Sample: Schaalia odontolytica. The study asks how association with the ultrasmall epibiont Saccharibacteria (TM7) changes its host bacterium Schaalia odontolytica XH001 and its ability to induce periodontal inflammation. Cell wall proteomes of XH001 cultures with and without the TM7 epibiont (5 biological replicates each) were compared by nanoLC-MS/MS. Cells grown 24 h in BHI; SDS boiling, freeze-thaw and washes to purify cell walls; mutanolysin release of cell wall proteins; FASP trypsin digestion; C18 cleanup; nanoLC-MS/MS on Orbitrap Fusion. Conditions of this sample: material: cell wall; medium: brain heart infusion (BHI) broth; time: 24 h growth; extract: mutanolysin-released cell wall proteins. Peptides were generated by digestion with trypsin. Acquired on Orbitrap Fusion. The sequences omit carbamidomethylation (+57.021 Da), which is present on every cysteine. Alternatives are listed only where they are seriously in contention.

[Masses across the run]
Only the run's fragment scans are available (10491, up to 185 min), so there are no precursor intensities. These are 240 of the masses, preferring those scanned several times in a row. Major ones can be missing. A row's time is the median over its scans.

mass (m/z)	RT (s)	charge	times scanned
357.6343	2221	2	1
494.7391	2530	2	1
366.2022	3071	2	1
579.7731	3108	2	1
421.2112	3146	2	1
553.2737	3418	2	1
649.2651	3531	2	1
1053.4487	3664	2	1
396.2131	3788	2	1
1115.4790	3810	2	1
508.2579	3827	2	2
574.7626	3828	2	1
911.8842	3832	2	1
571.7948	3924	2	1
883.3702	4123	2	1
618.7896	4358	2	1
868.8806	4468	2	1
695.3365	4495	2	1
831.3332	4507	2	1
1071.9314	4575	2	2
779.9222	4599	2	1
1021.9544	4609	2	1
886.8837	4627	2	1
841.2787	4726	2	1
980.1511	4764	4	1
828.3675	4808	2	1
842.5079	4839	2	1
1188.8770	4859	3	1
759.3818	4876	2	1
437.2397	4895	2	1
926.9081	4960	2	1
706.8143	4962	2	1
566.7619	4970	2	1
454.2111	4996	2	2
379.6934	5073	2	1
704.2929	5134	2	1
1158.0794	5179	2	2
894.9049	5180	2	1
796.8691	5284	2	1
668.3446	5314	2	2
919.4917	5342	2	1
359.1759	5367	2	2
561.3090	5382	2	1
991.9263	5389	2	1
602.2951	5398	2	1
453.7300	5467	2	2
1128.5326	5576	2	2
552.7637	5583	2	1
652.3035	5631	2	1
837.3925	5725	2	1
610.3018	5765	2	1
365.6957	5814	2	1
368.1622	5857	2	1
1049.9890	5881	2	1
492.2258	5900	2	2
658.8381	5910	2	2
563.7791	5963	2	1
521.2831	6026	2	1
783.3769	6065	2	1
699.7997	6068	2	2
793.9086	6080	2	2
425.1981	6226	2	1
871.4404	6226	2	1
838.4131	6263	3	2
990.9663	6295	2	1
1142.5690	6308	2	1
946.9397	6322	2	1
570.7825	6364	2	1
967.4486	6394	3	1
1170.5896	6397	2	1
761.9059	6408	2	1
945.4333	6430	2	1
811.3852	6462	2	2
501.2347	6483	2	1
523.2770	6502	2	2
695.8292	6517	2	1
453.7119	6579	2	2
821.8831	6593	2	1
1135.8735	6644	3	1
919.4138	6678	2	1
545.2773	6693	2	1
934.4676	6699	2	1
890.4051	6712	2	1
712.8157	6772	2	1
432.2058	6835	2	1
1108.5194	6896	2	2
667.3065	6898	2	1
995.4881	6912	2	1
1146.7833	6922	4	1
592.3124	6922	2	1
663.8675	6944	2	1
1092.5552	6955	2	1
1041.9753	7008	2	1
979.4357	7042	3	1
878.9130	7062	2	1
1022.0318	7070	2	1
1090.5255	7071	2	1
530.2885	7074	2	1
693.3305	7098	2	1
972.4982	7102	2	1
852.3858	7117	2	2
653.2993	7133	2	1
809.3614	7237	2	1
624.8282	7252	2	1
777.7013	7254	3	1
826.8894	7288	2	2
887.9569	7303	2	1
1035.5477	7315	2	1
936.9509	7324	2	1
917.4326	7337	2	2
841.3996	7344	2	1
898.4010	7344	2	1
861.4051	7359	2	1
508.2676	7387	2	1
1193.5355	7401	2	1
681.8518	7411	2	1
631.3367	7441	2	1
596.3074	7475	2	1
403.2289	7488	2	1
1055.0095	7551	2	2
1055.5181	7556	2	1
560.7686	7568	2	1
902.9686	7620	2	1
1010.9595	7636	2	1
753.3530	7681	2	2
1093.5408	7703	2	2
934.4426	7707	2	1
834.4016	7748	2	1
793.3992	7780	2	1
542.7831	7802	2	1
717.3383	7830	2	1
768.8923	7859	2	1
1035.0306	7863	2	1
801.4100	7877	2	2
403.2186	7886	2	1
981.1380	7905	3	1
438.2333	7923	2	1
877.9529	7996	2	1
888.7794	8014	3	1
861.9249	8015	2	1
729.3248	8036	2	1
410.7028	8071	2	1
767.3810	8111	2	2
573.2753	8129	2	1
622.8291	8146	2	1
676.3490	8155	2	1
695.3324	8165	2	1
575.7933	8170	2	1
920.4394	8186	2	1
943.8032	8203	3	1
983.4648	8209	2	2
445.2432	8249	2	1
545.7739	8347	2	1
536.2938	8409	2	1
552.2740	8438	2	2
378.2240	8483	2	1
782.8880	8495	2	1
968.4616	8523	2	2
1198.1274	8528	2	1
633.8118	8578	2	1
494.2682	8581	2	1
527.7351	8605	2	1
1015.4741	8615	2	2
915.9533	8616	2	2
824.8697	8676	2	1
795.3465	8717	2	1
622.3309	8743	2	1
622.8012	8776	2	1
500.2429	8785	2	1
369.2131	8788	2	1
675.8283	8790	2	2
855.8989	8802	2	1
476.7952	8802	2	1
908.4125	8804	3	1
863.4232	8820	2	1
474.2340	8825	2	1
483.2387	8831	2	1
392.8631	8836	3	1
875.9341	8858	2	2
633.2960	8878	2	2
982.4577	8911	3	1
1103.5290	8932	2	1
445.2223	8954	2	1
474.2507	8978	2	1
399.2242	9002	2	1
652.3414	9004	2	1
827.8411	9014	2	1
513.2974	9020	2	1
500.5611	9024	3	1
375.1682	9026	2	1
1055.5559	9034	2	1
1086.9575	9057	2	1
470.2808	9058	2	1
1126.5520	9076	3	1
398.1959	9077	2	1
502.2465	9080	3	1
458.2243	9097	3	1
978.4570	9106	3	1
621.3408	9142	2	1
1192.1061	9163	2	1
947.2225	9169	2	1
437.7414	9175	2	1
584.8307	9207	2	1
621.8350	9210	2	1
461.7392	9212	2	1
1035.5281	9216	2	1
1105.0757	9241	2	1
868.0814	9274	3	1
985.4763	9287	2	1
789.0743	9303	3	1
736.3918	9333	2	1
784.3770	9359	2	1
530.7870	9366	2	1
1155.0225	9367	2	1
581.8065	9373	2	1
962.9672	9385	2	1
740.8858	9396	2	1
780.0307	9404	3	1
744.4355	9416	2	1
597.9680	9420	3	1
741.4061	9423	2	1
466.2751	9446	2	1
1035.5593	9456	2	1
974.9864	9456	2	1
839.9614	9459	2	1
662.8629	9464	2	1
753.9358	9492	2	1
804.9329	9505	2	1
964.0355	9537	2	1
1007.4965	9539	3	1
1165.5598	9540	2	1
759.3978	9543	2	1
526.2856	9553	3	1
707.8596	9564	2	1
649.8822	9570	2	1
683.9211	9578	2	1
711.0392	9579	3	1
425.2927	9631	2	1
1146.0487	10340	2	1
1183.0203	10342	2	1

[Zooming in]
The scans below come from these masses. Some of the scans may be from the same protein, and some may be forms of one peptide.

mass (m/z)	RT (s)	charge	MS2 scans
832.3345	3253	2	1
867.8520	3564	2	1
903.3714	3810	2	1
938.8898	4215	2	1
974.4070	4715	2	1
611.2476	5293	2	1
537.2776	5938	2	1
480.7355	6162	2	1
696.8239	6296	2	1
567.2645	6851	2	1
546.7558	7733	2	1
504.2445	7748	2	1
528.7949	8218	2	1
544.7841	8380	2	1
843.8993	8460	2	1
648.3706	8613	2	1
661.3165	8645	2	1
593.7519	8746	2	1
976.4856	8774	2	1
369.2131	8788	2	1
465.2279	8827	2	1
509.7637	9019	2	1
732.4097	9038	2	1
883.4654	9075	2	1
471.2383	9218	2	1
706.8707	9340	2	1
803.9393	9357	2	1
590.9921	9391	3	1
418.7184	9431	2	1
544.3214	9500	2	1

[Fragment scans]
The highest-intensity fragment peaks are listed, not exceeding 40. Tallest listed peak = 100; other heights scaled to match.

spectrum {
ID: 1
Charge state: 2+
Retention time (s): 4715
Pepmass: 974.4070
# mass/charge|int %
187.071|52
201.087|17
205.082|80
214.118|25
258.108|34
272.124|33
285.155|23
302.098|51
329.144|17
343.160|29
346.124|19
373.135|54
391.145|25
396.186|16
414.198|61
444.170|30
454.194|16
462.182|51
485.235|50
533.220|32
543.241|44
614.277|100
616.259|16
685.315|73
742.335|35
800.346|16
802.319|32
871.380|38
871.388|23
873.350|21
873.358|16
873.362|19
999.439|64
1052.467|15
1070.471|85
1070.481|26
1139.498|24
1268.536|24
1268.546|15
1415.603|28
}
Plausible peptides: {"AAAAEAEAGEQASEEAAGEDA": "almost certain"}
Protein: Small ribosomal subunit protein bS16 (rpsP, A0A0V8RT12)
Explained peaks:
m/z 187.071: y2-H2O
m/z 201.087: int(AE)
m/z 205.082: y2
m/z 214.118: b3
m/z 258.108: int(EQ)
m/z 272.124: int(AAE)
m/z 285.155: b4
m/z 302.098: int(GED)
m/z 329.144: int(EQA)
m/z 343.160: int(AAAE)
m/z 346.124: int(SEE)
m/z 373.135: y4-H2O
m/z 391.145: y4
m/z 396.186: b5-H2O
m/z 414.198: b5
m/z 444.170: y5-H2O
m/z 462.182: y5
m/z 485.235: b6
m/z 533.220: y6
m/z 614.277: b7
m/z 685.315: b8
m/z 742.335: b9
m/z 871.380: b10
m/z 999.439: b11
m/z 1052.467: b12-H2O
m/z 1070.471: b12
m/z 1139.498: b13-H2O
m/z 1268.536: b14-H2O
m/z 1415.603: b15

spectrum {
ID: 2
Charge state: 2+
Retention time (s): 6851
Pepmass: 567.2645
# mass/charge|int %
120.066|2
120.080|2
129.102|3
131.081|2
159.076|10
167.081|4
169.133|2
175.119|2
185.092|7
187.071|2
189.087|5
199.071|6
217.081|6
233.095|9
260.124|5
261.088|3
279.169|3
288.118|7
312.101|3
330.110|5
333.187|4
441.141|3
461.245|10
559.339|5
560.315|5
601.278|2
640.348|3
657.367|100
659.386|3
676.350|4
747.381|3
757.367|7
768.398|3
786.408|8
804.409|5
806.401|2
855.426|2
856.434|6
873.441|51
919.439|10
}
Plausible peptides: {"EMSEPVQSAR": "almost certain"}
Protein: UPF0371 protein APY09_04930 (APY09_04930, A0A0V8RRU5)
Explained peaks:
m/z 131.081: int(SA-CO)
m/z 159.076: int(SA)
m/z 175.119: y1
m/z 189.087: int(SE-CO)
m/z 199.071: int(SE-H2O)
m/z 217.081: int(SE)
m/z 233.095: a2
m/z 261.088: b2
m/z 330.110: b3-H2O
m/z 333.187: y3
m/z 461.245: y4
m/z 560.315: y5
m/z 657.367: y6
m/z 768.398: y7-H2O
m/z 786.408: y7
m/z 855.426: y8-H2O
m/z 873.441: y8

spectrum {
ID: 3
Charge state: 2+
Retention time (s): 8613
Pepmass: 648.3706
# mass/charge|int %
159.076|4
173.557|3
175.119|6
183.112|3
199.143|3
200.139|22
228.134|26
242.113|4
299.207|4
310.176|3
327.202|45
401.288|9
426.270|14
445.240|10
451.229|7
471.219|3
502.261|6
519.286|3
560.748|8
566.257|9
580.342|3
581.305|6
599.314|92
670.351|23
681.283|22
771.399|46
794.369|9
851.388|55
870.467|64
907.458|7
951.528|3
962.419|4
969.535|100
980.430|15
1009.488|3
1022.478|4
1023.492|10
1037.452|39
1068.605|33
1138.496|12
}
Plausible peptides: {"NLVVVTAPGPGSGK": "almost certain"}
Protein: UPF0371 protein APY09_04930 (APY09_04930, A0A0V8RRU5)
Explained peaks:
m/z 199.143: int(VV)
m/z 200.139: a2
m/z 228.134: b2
m/z 242.113: int(PGS)
m/z 299.207: a3
m/z 310.176: b3-NH3
m/z 327.202: b3
m/z 426.270: b4
m/z 445.240: y5
m/z 502.261: y6
m/z 581.305: y7-H2O
m/z 599.314: y7
m/z 670.351: y8
m/z 771.399: y9
m/z 870.467: y10
m/z 951.528: y11-H2O
m/z 969.535: y11
m/z 1068.605: y12

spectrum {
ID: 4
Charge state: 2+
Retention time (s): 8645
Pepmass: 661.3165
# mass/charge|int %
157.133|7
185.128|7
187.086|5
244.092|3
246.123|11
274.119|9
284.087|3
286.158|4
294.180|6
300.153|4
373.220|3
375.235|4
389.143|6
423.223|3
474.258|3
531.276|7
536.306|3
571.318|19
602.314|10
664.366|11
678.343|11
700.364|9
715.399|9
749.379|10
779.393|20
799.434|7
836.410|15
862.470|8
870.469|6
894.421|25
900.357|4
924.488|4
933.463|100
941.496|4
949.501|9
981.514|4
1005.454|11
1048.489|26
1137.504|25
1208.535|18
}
Plausible peptides: {"EGDASFLAGPTEK": "highly likely"}
Protein: Formate acetyltransferase (APY09_06555, A0A0V8RSU2)
Explained peaks:
m/z 284.087: b3-H2O
m/z 423.223: y8-NH3++
m/z 474.258: y4
m/z 531.276: y5
m/z 602.314: y6
m/z 715.399: y7
m/z 862.470: y8
m/z 949.501: y9

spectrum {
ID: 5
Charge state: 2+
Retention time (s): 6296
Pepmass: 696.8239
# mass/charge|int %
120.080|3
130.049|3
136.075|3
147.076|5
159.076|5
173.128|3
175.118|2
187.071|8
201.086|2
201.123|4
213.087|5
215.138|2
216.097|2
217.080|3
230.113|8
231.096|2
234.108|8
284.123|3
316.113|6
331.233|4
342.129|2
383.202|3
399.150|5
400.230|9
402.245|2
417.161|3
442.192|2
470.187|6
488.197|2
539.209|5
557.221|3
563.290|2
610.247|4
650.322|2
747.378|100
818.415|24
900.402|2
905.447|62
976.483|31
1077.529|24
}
Plausible peptides: {"DAETASAPSYPQR": "almost certain"}
Protein: Trypsin (APY09_04410, A0A0V8RZU4)
Explained peaks:
m/z 136.075: immonium Y
m/z 159.076: a2
m/z 175.118: y1
m/z 187.071: b2
m/z 201.086: int(AE)
m/z 213.087: int(ET-H2O)
m/z 230.113: int(ASA)
m/z 231.096: int(ET)
m/z 316.113: b3
m/z 383.202: y3-NH3
m/z 399.150: b4-H2O
m/z 400.230: y3
m/z 417.161: b4
m/z 470.187: b5-H2O
m/z 488.197: b5
m/z 557.221: b6-H2O
m/z 563.290: y4
m/z 650.322: y5
m/z 747.378: y6
m/z 818.415: y7
m/z 905.447: y8
m/z 976.483: y9
m/z 1077.529: y10

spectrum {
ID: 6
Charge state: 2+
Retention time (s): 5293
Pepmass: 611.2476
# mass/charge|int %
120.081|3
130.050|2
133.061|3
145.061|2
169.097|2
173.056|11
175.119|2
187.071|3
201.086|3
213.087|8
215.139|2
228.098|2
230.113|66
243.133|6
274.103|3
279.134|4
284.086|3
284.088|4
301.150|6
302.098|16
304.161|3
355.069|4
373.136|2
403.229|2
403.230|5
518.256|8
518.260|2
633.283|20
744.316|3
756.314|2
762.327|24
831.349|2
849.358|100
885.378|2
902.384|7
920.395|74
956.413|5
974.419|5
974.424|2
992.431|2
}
Plausible peptides: {"DGEASEDDVER": "almost certain"}
Protein: Ribosome-recycling factor (frr, A0A0V8RT27)
Explained peaks:
m/z 145.061: a2
m/z 173.056: b2
m/z 175.119: y1
m/z 187.071: int(GE)
m/z 201.086: int(EA)
m/z 274.103: a3
m/z 284.088: b3-H2O
m/z 302.098: b3
m/z 304.161: y2
m/z 373.136: b4
m/z 403.230: y3
m/z 518.256: y4
m/z 633.283: y5
m/z 744.316: y6-H2O
m/z 762.327: y6
m/z 831.349: y7-H2O
m/z 849.358: y7
m/z 902.384: y8-H2O
m/z 920.395: y8

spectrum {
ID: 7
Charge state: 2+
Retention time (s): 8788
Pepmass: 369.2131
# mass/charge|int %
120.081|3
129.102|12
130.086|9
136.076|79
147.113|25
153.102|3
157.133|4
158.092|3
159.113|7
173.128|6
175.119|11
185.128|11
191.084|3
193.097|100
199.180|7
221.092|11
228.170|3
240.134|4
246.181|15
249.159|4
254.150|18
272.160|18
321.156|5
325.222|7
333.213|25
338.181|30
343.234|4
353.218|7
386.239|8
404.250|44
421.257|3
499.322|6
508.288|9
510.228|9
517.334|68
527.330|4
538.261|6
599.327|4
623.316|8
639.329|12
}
Plausible peptides: {"GYLASVK": "almost certain"}
Protein: Formate acetyltransferase (APY09_06555, A0A0V8RSU2)
Explained peaks:
m/z 129.102: y1-H2O
m/z 130.086: y1-NH3
m/z 136.076: immonium Y
m/z 147.113: y1
m/z 157.133: int(LA-CO)
m/z 185.128: int(LA)
m/z 193.097: a2
m/z 221.092: b2
m/z 228.170: y2-H2O
m/z 246.181: y2
m/z 254.150: int(LAS-H2O)
m/z 272.160: int(LAS)
m/z 333.213: y3
m/z 386.239: y4-H2O
m/z 404.250: y4
m/z 499.322: y5-H2O
m/z 517.334: y5

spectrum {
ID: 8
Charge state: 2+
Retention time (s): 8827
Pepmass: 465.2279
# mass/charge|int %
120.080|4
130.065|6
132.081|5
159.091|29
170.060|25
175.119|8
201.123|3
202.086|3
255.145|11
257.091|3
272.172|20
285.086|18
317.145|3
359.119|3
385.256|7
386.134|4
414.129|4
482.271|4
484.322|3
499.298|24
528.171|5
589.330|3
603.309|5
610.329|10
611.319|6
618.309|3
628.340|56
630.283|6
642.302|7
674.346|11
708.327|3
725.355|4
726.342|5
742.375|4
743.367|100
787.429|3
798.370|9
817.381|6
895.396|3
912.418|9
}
Plausible peptides: {"WDENLPR": "almost certain"}
Protein: Formate acetyltransferase (APY09_06555, A0A0V8RSU2)
Explained peaks:
m/z 159.091: immonium W
m/z 175.119: y1
m/z 255.145: y2-NH3
m/z 272.172: y2
m/z 359.119: int(DEN)
m/z 385.256: y3
m/z 482.271: y4-NH3
m/z 499.298: y4
m/z 528.171: b4-NH3
m/z 610.329: y5-H2O
m/z 611.319: y5-NH3
m/z 628.340: y5
m/z 725.355: y6-H2O
m/z 726.342: y6-NH3
m/z 743.367: y6

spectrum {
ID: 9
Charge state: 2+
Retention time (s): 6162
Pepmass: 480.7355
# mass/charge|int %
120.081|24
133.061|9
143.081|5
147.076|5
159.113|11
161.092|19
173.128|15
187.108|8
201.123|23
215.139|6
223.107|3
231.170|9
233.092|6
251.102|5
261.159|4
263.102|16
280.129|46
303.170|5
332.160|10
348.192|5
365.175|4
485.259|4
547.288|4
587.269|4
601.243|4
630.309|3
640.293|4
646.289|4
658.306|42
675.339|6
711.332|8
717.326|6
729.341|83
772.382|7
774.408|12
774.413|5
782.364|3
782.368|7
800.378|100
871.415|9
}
Plausible peptides: {"KAEEEAAAAA": "almost certain"}
Protein: Small ribosomal subunit protein bS16 (rpsP, A0A0V8RT12)
Explained peaks:
m/z 143.081: y2-H2O
m/z 161.092: y2
m/z 365.175: b7++
m/z 587.269: b5
m/z 630.309: a6
m/z 640.293: b6-H2O
m/z 658.306: b6
m/z 711.332: b7-H2O
m/z 729.341: b7
m/z 772.382: a8
m/z 782.368: b8-H2O
m/z 800.378: b8
m/z 871.415: b9

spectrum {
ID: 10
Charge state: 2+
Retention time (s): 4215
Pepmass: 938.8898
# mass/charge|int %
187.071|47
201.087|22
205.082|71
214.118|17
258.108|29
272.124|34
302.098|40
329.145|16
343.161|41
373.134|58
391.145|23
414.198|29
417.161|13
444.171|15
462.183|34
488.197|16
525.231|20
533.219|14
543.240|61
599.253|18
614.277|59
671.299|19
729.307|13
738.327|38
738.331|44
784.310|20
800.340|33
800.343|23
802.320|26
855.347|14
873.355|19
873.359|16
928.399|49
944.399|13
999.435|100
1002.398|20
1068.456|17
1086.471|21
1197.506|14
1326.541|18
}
Against scan 1, the neutral mass is about 71.03 Da lighter. The peaks in common include that scan's b3, y2, y4, y5 and y6. Moved by the same mass: that scan's b5 to 343.161 (b4 here), b6 to 414.198 (b5 here), b7 to 543.240 (b6 here), b8 to 614.277 (b7 here), b9 to 671.299 (b8 here).
Plausible peptides: {"AAAEAEAGEQASEEAAGEDA": "almost certain"}
Protein: Small ribosomal subunit protein bS16 (rpsP, A0A0V8RT12)
Explained peaks:
m/z 187.071: y2-H2O
m/z 201.087: int(AE)
m/z 205.082: y2
m/z 214.118: b3
m/z 258.108: int(EQ)
m/z 272.124: int(AAE)
m/z 302.098: int(GED)
m/z 329.145: int(EQA)
m/z 343.161: b4
m/z 373.134: y4-H2O
m/z 391.145: y4
m/z 414.198: b5
m/z 417.161: int(ASEE)
m/z 444.171: y5-H2O
m/z 462.183: y5
m/z 525.231: b6-H2O
m/z 533.219: y6
m/z 543.240: b6
m/z 614.277: b7
m/z 671.299: b8
m/z 800.343: b9
m/z 928.399: b10
m/z 999.435: b11
m/z 1068.456: b12-H2O
m/z 1086.471: b12
m/z 1197.506: b13-H2O
m/z 1326.541: b14-H2O

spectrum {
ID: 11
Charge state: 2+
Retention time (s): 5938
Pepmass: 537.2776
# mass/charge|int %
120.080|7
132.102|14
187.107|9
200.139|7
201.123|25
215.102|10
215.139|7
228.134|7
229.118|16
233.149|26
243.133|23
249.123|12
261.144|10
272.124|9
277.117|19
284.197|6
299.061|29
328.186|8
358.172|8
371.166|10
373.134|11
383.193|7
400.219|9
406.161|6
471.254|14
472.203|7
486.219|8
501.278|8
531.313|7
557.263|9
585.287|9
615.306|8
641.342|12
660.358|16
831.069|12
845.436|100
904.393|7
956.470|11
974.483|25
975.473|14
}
Plausible peptides: {"VEGQEVTSPK": "more likely than not"}
Protein: Trypsin (APY09_04410, A0A0V8RZU4), if the peptide is right
Explained peaks:
m/z 201.123: a2
m/z 229.118: b2
m/z 531.313: y5
m/z 660.358: y6
m/z 845.436: y8
m/z 956.470: y9-H2O
m/z 974.483: y9

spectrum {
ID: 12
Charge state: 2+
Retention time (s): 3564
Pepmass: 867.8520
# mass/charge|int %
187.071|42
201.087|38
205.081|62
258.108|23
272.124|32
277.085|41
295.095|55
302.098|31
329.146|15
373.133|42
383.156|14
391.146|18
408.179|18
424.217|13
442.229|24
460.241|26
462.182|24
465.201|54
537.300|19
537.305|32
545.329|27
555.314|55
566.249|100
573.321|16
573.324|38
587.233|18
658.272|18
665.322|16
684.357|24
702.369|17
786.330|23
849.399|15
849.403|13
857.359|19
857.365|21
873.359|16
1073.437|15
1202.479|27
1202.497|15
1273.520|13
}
Against scan 10, the neutral mass is about 142.08 Da lighter. Shared peaks include that scan's y2, y4 and y5. Shifted by that mass: that scan's b4 to 201.087 (b2 here), b5 to 272.124 (b3 here), b9 to 658.272 (b7 here), b10 to 786.330 (b8 here), b11 to 857.365 (b9 here).
Plausible peptides: {"AEAEAGEQASEEAAGEDA": "almost certain"}
Protein: Small ribosomal subunit protein bS16 (rpsP, A0A0V8RT12)
Explained peaks:
m/z 187.071: y2-H2O
m/z 201.087: b2
m/z 205.081: y2
m/z 258.108: int(EAG)
m/z 272.124: b3
m/z 302.098: int(GED)
m/z 329.146: int(EQA)
m/z 373.133: y4-H2O
m/z 383.156: b4-H2O
m/z 391.146: y4
m/z 462.182: y5
m/z 658.272: b7
m/z 786.330: b8
m/z 857.365: b9
m/z 1073.437: b11
m/z 1202.479: b12
m/z 1273.520: b13

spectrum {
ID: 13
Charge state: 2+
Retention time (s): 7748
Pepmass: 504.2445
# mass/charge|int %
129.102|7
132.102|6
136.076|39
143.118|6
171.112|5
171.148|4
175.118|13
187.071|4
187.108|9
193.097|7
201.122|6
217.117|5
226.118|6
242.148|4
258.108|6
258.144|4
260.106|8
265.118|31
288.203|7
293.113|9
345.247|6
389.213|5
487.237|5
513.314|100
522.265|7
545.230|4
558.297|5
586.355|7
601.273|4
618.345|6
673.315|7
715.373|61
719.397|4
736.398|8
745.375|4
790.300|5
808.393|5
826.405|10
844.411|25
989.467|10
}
Plausible peptides: {"YESDPQIR": "almost certain"}
Protein: Formate acetyltransferase (APY09_06555, A0A0V8RSU2)
Explained peaks:
m/z 136.076: immonium Y
m/z 175.118: y1
m/z 226.118: int(PQ)
m/z 242.148: int(QI)
m/z 265.118: a2
m/z 288.203: y2
m/z 293.113: b2
m/z 513.314: y4
m/z 715.373: y6
m/z 826.405: y7-H2O
m/z 844.411: y7

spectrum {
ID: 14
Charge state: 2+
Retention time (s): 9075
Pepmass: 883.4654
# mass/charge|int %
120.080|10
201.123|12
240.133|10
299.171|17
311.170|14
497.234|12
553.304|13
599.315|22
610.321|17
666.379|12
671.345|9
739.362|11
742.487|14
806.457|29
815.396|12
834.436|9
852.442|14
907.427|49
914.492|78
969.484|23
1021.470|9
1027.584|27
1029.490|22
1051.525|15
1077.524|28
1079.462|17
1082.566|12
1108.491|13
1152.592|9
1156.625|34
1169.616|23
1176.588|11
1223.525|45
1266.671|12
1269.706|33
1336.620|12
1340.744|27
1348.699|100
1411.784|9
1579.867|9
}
Plausible peptides: {"GEPAAAIELPDGQIVTGK": "highly likely"}
Protein: UPF0371 protein APY09_04930 (APY09_04930, A0A0V8RRU5)
Explained peaks:
m/z 240.133: int(PAA)
m/z 299.171: int(GQI)
m/z 311.170: int(PAAA)
m/z 497.234: b6
m/z 610.321: b7
m/z 739.362: b8
m/z 834.436: b9-H2O
m/z 852.442: b9
m/z 914.492: y9
m/z 1027.584: y10
m/z 1156.625: y11
m/z 1269.706: y12
m/z 1340.744: y13
m/z 1411.784: y14
m/z 1579.867: y16

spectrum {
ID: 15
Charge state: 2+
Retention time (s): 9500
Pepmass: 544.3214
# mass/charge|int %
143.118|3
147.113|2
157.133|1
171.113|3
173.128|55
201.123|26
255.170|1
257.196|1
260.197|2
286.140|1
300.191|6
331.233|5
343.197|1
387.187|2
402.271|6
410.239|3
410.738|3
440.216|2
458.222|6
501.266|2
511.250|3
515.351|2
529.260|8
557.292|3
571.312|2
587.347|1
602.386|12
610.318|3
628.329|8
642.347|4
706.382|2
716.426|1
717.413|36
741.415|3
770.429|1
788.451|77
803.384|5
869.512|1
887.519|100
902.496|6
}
Plausible peptides: {"SIVADSLAAIK": "almost certain"}
Protein: Formate acetyltransferase (APY09_06555, A0A0V8RSU2)
Explained peaks:
m/z 143.118: int(VA-CO)
m/z 147.113: y1
m/z 171.113: int(VA)
m/z 173.128: a2
m/z 201.123: b2
m/z 260.197: y2
m/z 286.140: int(VAD)
m/z 300.191: b3
m/z 331.233: y3
m/z 343.197: int(SLAA)
m/z 387.187: int(ADSL)
m/z 402.271: y4
m/z 515.351: y5
m/z 602.386: y6
m/z 717.413: y7
m/z 788.451: y8
m/z 869.512: y9-H2O
m/z 887.519: y9

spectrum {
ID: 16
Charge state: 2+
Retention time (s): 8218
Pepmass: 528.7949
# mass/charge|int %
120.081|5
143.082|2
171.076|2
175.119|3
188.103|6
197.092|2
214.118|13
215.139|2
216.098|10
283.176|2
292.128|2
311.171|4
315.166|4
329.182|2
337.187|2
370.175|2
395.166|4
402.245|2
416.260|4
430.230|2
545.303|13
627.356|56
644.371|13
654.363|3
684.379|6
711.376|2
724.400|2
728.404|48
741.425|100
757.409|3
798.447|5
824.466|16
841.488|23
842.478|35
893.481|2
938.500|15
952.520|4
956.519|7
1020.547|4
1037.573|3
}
Plausible peptides: {"NTITPQGLGR": "almost certain"}
Protein: Formate acetyltransferase (APY09_06555, A0A0V8RSU2)
Explained peaks:
m/z 175.119: y1
m/z 188.103: a2
m/z 216.098: b2
m/z 311.171: b3-H2O
m/z 329.182: b3
m/z 402.245: y4
m/z 430.230: b4
m/z 627.356: y6
m/z 711.376: y7-NH3
m/z 728.404: y7
m/z 824.466: y8-NH3
m/z 841.488: y8

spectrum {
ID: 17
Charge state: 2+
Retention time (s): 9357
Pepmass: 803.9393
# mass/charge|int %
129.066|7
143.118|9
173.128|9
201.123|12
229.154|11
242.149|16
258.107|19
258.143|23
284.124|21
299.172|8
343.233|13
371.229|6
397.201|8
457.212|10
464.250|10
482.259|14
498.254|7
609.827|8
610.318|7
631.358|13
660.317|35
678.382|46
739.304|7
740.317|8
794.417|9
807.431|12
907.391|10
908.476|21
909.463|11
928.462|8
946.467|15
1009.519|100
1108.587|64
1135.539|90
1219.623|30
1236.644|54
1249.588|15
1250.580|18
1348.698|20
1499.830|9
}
Plausible peptides: {"SLGIQVTTEPVYATK": "almost certain"}
Protein: UPF0371 protein APY09_04930 (APY09_04930, A0A0V8RRU5)
Explained peaks:
m/z 173.128: a2
m/z 201.123: b2
m/z 242.149: int(IQ)
m/z 258.143: b3
m/z 299.172: int(GIQ)
m/z 343.233: a4
m/z 371.229: b4
m/z 464.250: y4-H2O
m/z 482.259: y4
m/z 609.827: y11-H2O++
m/z 610.318: y11-NH3++
m/z 678.382: y6
m/z 807.431: y7
m/z 908.476: y8
m/z 1009.519: y9
m/z 1108.587: y10
m/z 1219.623: y11-NH3
m/z 1236.644: y11

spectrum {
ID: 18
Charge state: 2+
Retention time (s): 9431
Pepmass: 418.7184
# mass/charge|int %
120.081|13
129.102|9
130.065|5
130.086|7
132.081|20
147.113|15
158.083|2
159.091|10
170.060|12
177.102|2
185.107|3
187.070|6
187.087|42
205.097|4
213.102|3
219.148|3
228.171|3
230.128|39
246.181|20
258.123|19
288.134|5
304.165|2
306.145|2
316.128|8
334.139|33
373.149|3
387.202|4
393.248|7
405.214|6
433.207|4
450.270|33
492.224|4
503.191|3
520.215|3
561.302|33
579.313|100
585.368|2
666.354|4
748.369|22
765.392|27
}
Plausible peptides: {"AWEGFVK": "almost certain"}
Protein: Formate acetyltransferase (APY09_06555, A0A0V8RSU2)
Explained peaks:
m/z 120.081: immonium F
m/z 129.102: y1-H2O
m/z 130.086: y1-NH3
m/z 147.113: y1
m/z 159.091: immonium W
m/z 177.102: int(GF-CO)
m/z 187.070: int(EG)
m/z 205.097: int(GF)
m/z 228.171: y2-H2O
m/z 230.128: a2
m/z 246.181: y2
m/z 258.123: b2
m/z 288.134: int(WE-CO)
m/z 304.165: int(GFV)
m/z 316.128: int(WE)
m/z 334.139: int(EGF)
m/z 373.149: int(WEG)
m/z 393.248: y3
m/z 433.207: int(EGFV)
m/z 450.270: y4
m/z 520.215: int(WEGF)
m/z 561.302: y5-H2O
m/z 579.313: y5
m/z 748.369: y6-NH3
m/z 765.392: y6

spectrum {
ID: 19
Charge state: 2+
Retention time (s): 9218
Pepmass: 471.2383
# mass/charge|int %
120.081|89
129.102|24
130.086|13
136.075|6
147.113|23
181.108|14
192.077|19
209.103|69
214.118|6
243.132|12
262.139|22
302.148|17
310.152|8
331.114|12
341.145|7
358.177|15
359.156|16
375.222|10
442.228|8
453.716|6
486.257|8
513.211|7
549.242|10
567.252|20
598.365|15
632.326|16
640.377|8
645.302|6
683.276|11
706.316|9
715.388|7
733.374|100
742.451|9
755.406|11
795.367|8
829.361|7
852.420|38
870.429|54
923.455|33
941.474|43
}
Plausible peptides: {"AHTEQIDK": "almost certain"}
Protein: Ribosome-recycling factor (frr, A0A0V8RT27)
Explained peaks:
m/z 129.102: y1-H2O
m/z 130.086: y1-NH3
m/z 147.113: y1
m/z 181.108: a2
m/z 209.103: b2
m/z 262.139: y2
m/z 310.152: b3
m/z 341.145: int(TEQ-H2O)
m/z 359.156: int(TEQ)
m/z 375.222: y3
m/z 486.257: y4-NH3
m/z 549.242: b5-H2O
m/z 567.252: b5
m/z 632.326: y5
m/z 733.374: y6
m/z 795.367: b7
m/z 852.420: y7-H2O
m/z 870.429: y7
m/z 941.474: precursor

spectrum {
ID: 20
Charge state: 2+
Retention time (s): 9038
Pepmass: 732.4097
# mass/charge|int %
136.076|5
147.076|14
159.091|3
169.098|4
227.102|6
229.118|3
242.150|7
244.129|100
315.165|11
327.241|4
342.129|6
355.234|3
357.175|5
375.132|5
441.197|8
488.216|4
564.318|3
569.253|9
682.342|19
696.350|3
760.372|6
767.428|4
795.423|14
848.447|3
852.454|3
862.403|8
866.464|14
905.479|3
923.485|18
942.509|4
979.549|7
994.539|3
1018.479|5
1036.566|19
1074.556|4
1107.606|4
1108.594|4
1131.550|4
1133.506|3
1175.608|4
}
Plausible peptides: {"LAGLPDEVQLLAPQ": "almost certain"}
Protein: UPF0371 protein APY09_04930 (APY09_04930, A0A0V8RRU5)
Explained peaks:
m/z 147.076: y1
m/z 169.098: int(AP)
m/z 227.102: y2-NH3
m/z 229.118: int(EV)
m/z 242.150: b3
m/z 244.129: y2
m/z 315.165: y3
m/z 327.241: a4
m/z 342.129: int(PDE)
m/z 355.234: b4
m/z 357.175: int(EVQ)
m/z 441.197: int(PDEV)
m/z 569.253: int(PDEVQ)
m/z 682.342: int(PDEVQL)
m/z 696.350: b7
m/z 767.428: a8
m/z 795.423: b8
m/z 905.479: b9-H2O
m/z 923.485: b9
m/z 1036.566: b10

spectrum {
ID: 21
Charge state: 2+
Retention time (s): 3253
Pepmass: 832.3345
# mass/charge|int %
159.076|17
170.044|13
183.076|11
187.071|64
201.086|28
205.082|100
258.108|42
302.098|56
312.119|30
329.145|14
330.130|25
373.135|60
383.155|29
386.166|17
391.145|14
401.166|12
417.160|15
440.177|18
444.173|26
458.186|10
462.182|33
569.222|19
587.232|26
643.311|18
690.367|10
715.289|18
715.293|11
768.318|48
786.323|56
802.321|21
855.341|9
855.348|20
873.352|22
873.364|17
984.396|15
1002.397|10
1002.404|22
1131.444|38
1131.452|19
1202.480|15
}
Against scan 12, this peptide measures about 71.03 Da lighter. The peaks in common include that scan's y2, y4 and y5. Moved by the same mass: that scan's b3 to 201.086 (b2 here), b7 to 587.232 (b6 here), b8 to 715.289 (b7 here), b9 to 786.323 (b8 here), b11 to 1002.404 (b10 here).
Plausible peptides: {"EAEAGEQASEEAAGEDA": "almost certain"}
Protein: Small ribosomal subunit protein bS16 (rpsP, A0A0V8RT12)
Explained peaks:
m/z 159.076: int(AS)
m/z 183.076: b2-H2O
m/z 187.071: y2-H2O
m/z 201.086: b2
m/z 205.082: y2
m/z 258.108: int(EQ)
m/z 302.098: int(GED)
m/z 312.119: b3-H2O
m/z 329.145: int(EQA)
m/z 330.130: b3
m/z 373.135: y4-H2O
m/z 383.155: b4-H2O
m/z 386.166: int(AGEQ)
m/z 391.145: y4
m/z 401.166: b4
m/z 417.160: int(ASEE)
m/z 440.177: b5-H2O
m/z 444.173: y5-H2O
m/z 458.186: b5
m/z 462.182: y5
m/z 569.222: b6-H2O
m/z 587.232: b6
m/z 715.289: b7
m/z 768.318: b8-H2O
m/z 786.323: b8
m/z 855.348: b9-H2O
m/z 873.364: b9
m/z 984.396: b10-H2O
m/z 1002.404: b10
m/z 1131.444: b11
m/z 1202.480: b12

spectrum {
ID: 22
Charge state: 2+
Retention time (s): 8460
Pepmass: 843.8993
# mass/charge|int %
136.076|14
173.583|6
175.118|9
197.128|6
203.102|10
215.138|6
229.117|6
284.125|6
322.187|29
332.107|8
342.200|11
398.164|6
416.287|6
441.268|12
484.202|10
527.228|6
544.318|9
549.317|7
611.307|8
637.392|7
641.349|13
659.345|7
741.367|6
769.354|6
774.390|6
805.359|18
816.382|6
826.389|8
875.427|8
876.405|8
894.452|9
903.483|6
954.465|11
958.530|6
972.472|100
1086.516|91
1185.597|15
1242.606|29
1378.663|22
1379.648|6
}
Plausible peptides: {"ESDLGVNPTDDGNVVR": "almost certain"}
Protein: Ribosome-recycling factor (frr, A0A0V8RT27)
Explained peaks:
m/z 175.118: y1
m/z 229.117: int(DL)
m/z 332.107: b3
m/z 484.202: b5-H2O
m/z 544.318: y5
m/z 659.345: y6
m/z 875.427: y8
m/z 954.465: y9-H2O
m/z 972.472: y9
m/z 1086.516: y10
m/z 1242.606: y12

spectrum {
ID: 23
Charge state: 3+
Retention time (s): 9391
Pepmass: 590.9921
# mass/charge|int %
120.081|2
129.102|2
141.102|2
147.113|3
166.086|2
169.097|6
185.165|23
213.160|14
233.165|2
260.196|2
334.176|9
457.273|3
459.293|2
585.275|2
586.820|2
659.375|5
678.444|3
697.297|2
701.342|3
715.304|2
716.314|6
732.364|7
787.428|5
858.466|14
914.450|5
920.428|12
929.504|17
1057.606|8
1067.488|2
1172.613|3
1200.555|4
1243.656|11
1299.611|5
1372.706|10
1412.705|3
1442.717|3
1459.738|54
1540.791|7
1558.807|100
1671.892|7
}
Plausible peptides: {"VIVSEADKAAQAEQAIK": "almost certain"}
Protein: Small ribosomal subunit protein bS16 (rpsP, A0A0V8RT12)
Explained peaks:
m/z 129.102: y1-H2O
m/z 147.113: y1
m/z 185.165: a2
m/z 213.160: b2
m/z 260.196: y2
m/z 459.293: y4
m/z 586.820: y11++
m/z 659.375: y6
m/z 787.428: y7
m/z 858.466: y8
m/z 929.504: y9
m/z 1057.606: y10
m/z 1243.656: y12
m/z 1372.706: y13
m/z 1442.717: y14-NH3
m/z 1459.738: y14
m/z 1540.791: y15-H2O
m/z 1558.807: y15
m/z 1671.892: y16

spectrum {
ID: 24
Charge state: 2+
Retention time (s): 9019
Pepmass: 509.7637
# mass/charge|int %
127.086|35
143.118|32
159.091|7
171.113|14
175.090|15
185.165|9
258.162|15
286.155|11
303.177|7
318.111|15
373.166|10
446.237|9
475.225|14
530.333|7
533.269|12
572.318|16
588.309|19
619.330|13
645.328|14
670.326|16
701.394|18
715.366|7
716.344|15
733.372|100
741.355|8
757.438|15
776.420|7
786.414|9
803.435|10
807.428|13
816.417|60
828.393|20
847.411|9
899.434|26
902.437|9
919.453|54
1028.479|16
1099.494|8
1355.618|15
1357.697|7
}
Plausible peptides: {"VWNTLEEK": "more likely than not"}
Protein: Formate acetyltransferase (APY09_06555, A0A0V8RSU2), if the peptide is right
Explained peaks:
m/z 159.091: immonium W
m/z 258.162: a2
m/z 286.155: b2
m/z 619.330: y5
m/z 715.366: y6-H2O
m/z 716.344: y6-NH3
m/z 733.372: y6
m/z 902.437: y7-NH3
m/z 919.453: y7

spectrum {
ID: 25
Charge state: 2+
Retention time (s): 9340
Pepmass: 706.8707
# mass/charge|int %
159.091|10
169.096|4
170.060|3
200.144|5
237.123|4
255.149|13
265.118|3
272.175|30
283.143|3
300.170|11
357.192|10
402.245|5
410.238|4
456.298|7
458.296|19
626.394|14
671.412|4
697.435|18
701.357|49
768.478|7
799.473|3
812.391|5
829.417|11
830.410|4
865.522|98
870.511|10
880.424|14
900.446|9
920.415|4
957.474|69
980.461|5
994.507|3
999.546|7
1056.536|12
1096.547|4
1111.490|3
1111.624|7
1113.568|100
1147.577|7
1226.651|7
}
Plausible peptides: {"WLGVGAQPSDQVR": "almost certain"}
Protein: Small ribosomal subunit protein bS16 (rpsP, A0A0V8RT12)
Explained peaks:
m/z 159.091: immonium W
m/z 272.175: a2
m/z 300.170: b2
m/z 357.192: b3
m/z 402.245: y3
m/z 701.357: y6
m/z 812.391: y7-NH3
m/z 829.417: y7
m/z 900.446: y8
m/z 957.474: y9
m/z 1056.536: y10
m/z 1096.547: y11-NH3
m/z 1113.568: y11
m/z 1226.651: y12

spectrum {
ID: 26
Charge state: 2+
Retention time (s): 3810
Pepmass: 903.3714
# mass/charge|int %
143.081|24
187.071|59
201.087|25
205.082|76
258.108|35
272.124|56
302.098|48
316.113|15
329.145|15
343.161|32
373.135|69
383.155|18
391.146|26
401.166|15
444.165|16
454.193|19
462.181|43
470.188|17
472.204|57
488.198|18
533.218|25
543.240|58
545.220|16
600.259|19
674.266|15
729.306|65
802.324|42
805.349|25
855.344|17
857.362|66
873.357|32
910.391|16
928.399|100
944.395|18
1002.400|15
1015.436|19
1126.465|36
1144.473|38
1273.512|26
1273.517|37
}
Compared with scan 10, the neutral mass is about 71.04 Da lighter. Recurring here: that scan's y2, y4, y5 and y6. Moved by the same mass: scan 10's b3 to 143.081 (b2 here), b4 to 272.124 (b3 here), b5 to 343.161 (b4 here), b6 to 472.204 (b5 here), b7 to 543.240 (b6 here).
Plausible peptides: {"AAEAEAGEQASEEAAGEDA": "almost certain"}
Protein: Small ribosomal subunit protein bS16 (rpsP, A0A0V8RT12)
Explained peaks:
m/z 143.081: b2
m/z 187.071: y2-H2O
m/z 201.087: int(AE)
m/z 205.082: y2
m/z 258.108: int(EQ)
m/z 272.124: b3
m/z 302.098: int(GED)
m/z 316.113: y3-H2O
m/z 329.145: int(EQA)
m/z 343.161: b4
m/z 373.135: y4-H2O
m/z 391.146: y4
m/z 401.166: int(AEAE)
m/z 454.193: b5-H2O
m/z 462.181: y5
m/z 472.204: b5
m/z 533.218: y6
m/z 543.240: b6
m/z 600.259: b7
m/z 729.306: b8
m/z 857.362: b9
m/z 910.391: b10-H2O
m/z 928.399: b10
m/z 1015.436: b11
m/z 1126.465: b12-H2O
m/z 1144.473: b12
m/z 1273.517: b13

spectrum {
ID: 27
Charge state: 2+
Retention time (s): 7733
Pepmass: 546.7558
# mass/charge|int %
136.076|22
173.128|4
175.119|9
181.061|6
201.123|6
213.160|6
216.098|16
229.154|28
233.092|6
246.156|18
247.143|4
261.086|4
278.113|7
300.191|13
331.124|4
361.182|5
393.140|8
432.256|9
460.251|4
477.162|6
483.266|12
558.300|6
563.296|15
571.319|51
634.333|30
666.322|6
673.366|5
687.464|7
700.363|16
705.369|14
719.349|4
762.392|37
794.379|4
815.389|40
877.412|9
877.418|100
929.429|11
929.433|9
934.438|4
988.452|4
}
Plausible peptides: {"SQDGAAMSIGR": "highly likely"}
Protein: Formate acetyltransferase (APY09_06555, A0A0V8RSU2)
Explained peaks:
m/z 173.128: int(SI-CO)
m/z 175.119: y1
m/z 201.123: int(SI)
m/z 216.098: b2
m/z 331.124: b3
m/z 432.256: y4
m/z 563.296: y5
m/z 634.333: y6
m/z 705.369: y7
m/z 762.392: y8
m/z 877.418: y9
m/z 988.452: y10-NH3

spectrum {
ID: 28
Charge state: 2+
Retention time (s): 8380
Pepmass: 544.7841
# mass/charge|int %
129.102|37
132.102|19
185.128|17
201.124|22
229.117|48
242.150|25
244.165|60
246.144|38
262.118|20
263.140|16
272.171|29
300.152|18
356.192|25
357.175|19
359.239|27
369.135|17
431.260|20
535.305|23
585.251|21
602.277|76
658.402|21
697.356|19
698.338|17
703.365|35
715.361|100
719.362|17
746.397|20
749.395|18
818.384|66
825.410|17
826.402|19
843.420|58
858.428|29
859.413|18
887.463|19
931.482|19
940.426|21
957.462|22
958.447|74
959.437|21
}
Plausible peptides: {"SKEEQIQNL": "highly likely"}
Protein: Formate acetyltransferase (APY09_06555, A0A0V8RSU2)
Explained peaks:
m/z 132.102: y1
m/z 229.117: y2-NH3
m/z 242.150: int(QI)
m/z 246.144: y2
m/z 356.192: y3-H2O
m/z 357.175: y3-NH3
m/z 585.251: b5-NH3
m/z 602.277: b5
m/z 697.356: b6-H2O
m/z 698.338: b6-NH3
m/z 715.361: b6
m/z 825.410: b7-H2O
m/z 843.420: b7
m/z 957.462: b8

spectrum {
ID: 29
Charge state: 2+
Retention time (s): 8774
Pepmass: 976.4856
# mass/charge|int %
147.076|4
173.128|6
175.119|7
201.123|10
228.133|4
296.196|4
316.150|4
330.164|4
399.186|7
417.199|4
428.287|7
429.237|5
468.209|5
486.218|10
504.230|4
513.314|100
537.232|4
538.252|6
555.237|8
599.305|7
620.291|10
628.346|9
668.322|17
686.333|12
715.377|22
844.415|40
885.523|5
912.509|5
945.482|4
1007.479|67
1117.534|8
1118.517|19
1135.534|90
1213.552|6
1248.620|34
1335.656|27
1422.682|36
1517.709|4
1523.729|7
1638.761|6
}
Relative to scan 13, the neutral mass is about 944.48 Da heavier. Recurring here: that scan's y1, y4, y6 and y7.
Plausible peptides: {"ISIDTSSIQYESDPQIR": "almost certain"}
Protein: Formate acetyltransferase (APY09_06555, A0A0V8RSU2)
Explained peaks:
m/z 173.128: a2
m/z 175.119: y1
m/z 201.123: b2
m/z 296.196: b3-H2O
m/z 316.150: int(SID)
m/z 330.164: int(IDT)
m/z 417.199: int(SIDT)
m/z 429.237: b4
m/z 513.314: y4
m/z 599.305: b6-H2O
m/z 628.346: y5
m/z 668.322: y11++
m/z 686.333: b7-H2O
m/z 715.377: y6
m/z 844.415: y7
m/z 945.482: b9
m/z 1007.479: y8
m/z 1117.534: y9-H2O
m/z 1118.517: y9-NH3
m/z 1135.534: y9
m/z 1248.620: y10
m/z 1335.656: y11
m/z 1422.682: y12
m/z 1523.729: y13
m/z 1638.761: y14

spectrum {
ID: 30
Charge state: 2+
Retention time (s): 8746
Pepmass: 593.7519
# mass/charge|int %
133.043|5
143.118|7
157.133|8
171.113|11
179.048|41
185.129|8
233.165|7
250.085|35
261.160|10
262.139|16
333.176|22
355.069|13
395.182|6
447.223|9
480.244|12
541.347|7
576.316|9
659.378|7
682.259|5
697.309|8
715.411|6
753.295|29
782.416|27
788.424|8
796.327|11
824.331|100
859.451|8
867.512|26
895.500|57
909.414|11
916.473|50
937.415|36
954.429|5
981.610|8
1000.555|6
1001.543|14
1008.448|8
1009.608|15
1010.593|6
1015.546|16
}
Plausible peptides: {"AHWGDDAAIAC": "almost certain"}
Protein: Formate acetyltransferase (APY09_06555, A0A0V8RSU2)
Explained peaks:
m/z 133.043: immonium C(cam)
m/z 179.048: y1
m/z 250.085: y2
m/z 395.182: b3
m/z 682.259: b6
m/z 753.295: b7
m/z 824.331: b8
m/z 909.414: a9
m/z 937.415: b9
m/z 1008.448: b10

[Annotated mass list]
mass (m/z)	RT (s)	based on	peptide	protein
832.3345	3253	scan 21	EAEAGEQASEEAAGEDA	rpsP
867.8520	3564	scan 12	AEAEAGEQASEEAAGEDA	rpsP
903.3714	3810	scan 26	AAEAEAGEQASEEAAGEDA	rpsP
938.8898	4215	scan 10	AAAEAEAGEQASEEAAGEDA	rpsP
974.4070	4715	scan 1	AAAAEAEAGEQASEEAAGEDA	rpsP
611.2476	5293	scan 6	DGEASEDDVER	frr
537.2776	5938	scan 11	VEGQEVTSPK (uncertain)	Trypsin (A0A0V8RZU4), if the peptide is right
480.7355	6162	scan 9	KAEEEAAAAA	rpsP
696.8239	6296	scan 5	DAETASAPSYPQR	Trypsin (A0A0V8RZU4)
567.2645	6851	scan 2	EMSEPVQSAR	UPF0371 protein APY09_04930 (A0A0V8RRU5)
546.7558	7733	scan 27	SQDGAAMSIGR	Formate acetyltransferase (A0A0V8RSU2)
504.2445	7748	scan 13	YESDPQIR	Formate acetyltransferase (A0A0V8RSU2)
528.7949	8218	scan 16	NTITPQGLGR	Formate acetyltransferase (A0A0V8RSU2)
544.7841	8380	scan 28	SKEEQIQNL	Formate acetyltransferase (A0A0V8RSU2)
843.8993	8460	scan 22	ESDLGVNPTDDGNVVR	frr
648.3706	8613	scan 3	NLVVVTAPGPGSGK	UPF0371 protein APY09_04930 (A0A0V8RRU5)
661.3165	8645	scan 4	EGDASFLAGPTEK	Formate acetyltransferase (A0A0V8RSU2)
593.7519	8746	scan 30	AHWGDDAAIAC	Formate acetyltransferase (A0A0V8RSU2)
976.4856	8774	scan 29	ISIDTSSIQYESDPQIR	Formate acetyltransferase (A0A0V8RSU2)
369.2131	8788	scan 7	GYLASVK	Formate acetyltransferase (A0A0V8RSU2)
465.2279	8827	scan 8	WDENLPR	Formate acetyltransferase (A0A0V8RSU2)
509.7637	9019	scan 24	VWNTLEEK (uncertain)	Formate acetyltransferase (A0A0V8RSU2), if the peptide is right
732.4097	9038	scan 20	LAGLPDEVQLLAPQ	UPF0371 protein APY09_04930 (A0A0V8RRU5)
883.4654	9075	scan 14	GEPAAAIELPDGQIVTGK	UPF0371 protein APY09_04930 (A0A0V8RRU5)
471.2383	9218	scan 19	AHTEQIDK	frr
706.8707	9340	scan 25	WLGVGAQPSDQVR	rpsP
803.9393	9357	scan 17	SLGIQVTTEPVYATK	UPF0371 protein APY09_04930 (A0A0V8RRU5)
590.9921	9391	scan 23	VIVSEADKAAQAEQAIK	rpsP
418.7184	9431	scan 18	AWEGFVK	Formate acetyltransferase (A0A0V8RSU2)
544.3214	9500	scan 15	SIVADSLAAIK	Formate acetyltransferase (A0A0V8RSU2)

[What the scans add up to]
- Scans 1, 9, 10, 12, 21, 23, 25 and 26: 8 peptides of Small ribosomal subunit protein bS16 (rpsP, A0A0V8RT12). These scans cover residues 59-71, 93-109 and 126-155 of its 155 residues.
- Scans 2, 3, 14, 17 and 20: 5 peptides of UPF0371 protein APY09_04930 (APY09_04930, A0A0V8RRU5). These scans cover residues 171-184, 319-328, 357-374, 393-406 and 476-490 of its 496 residues.
- Scans 4, 7, 8, 13, 15, 16, 18, 27, 28, 29 and 30: 11 peptides of Formate acetyltransferase (APY09_06555, A0A0V8RSU2). These scans cover residues 8-14, 35-47, 255-272, 369-375, 384-411, 524-534 and 661-679 of its 701 residues. Scan 24 may belong here too.
- Scans 6, 19 and 22: 3 peptides of Ribosome-recycling factor (frr, A0A0V8RT27). These scans cover residues 84-99, 145-155 and 166-173 of its 185 residues.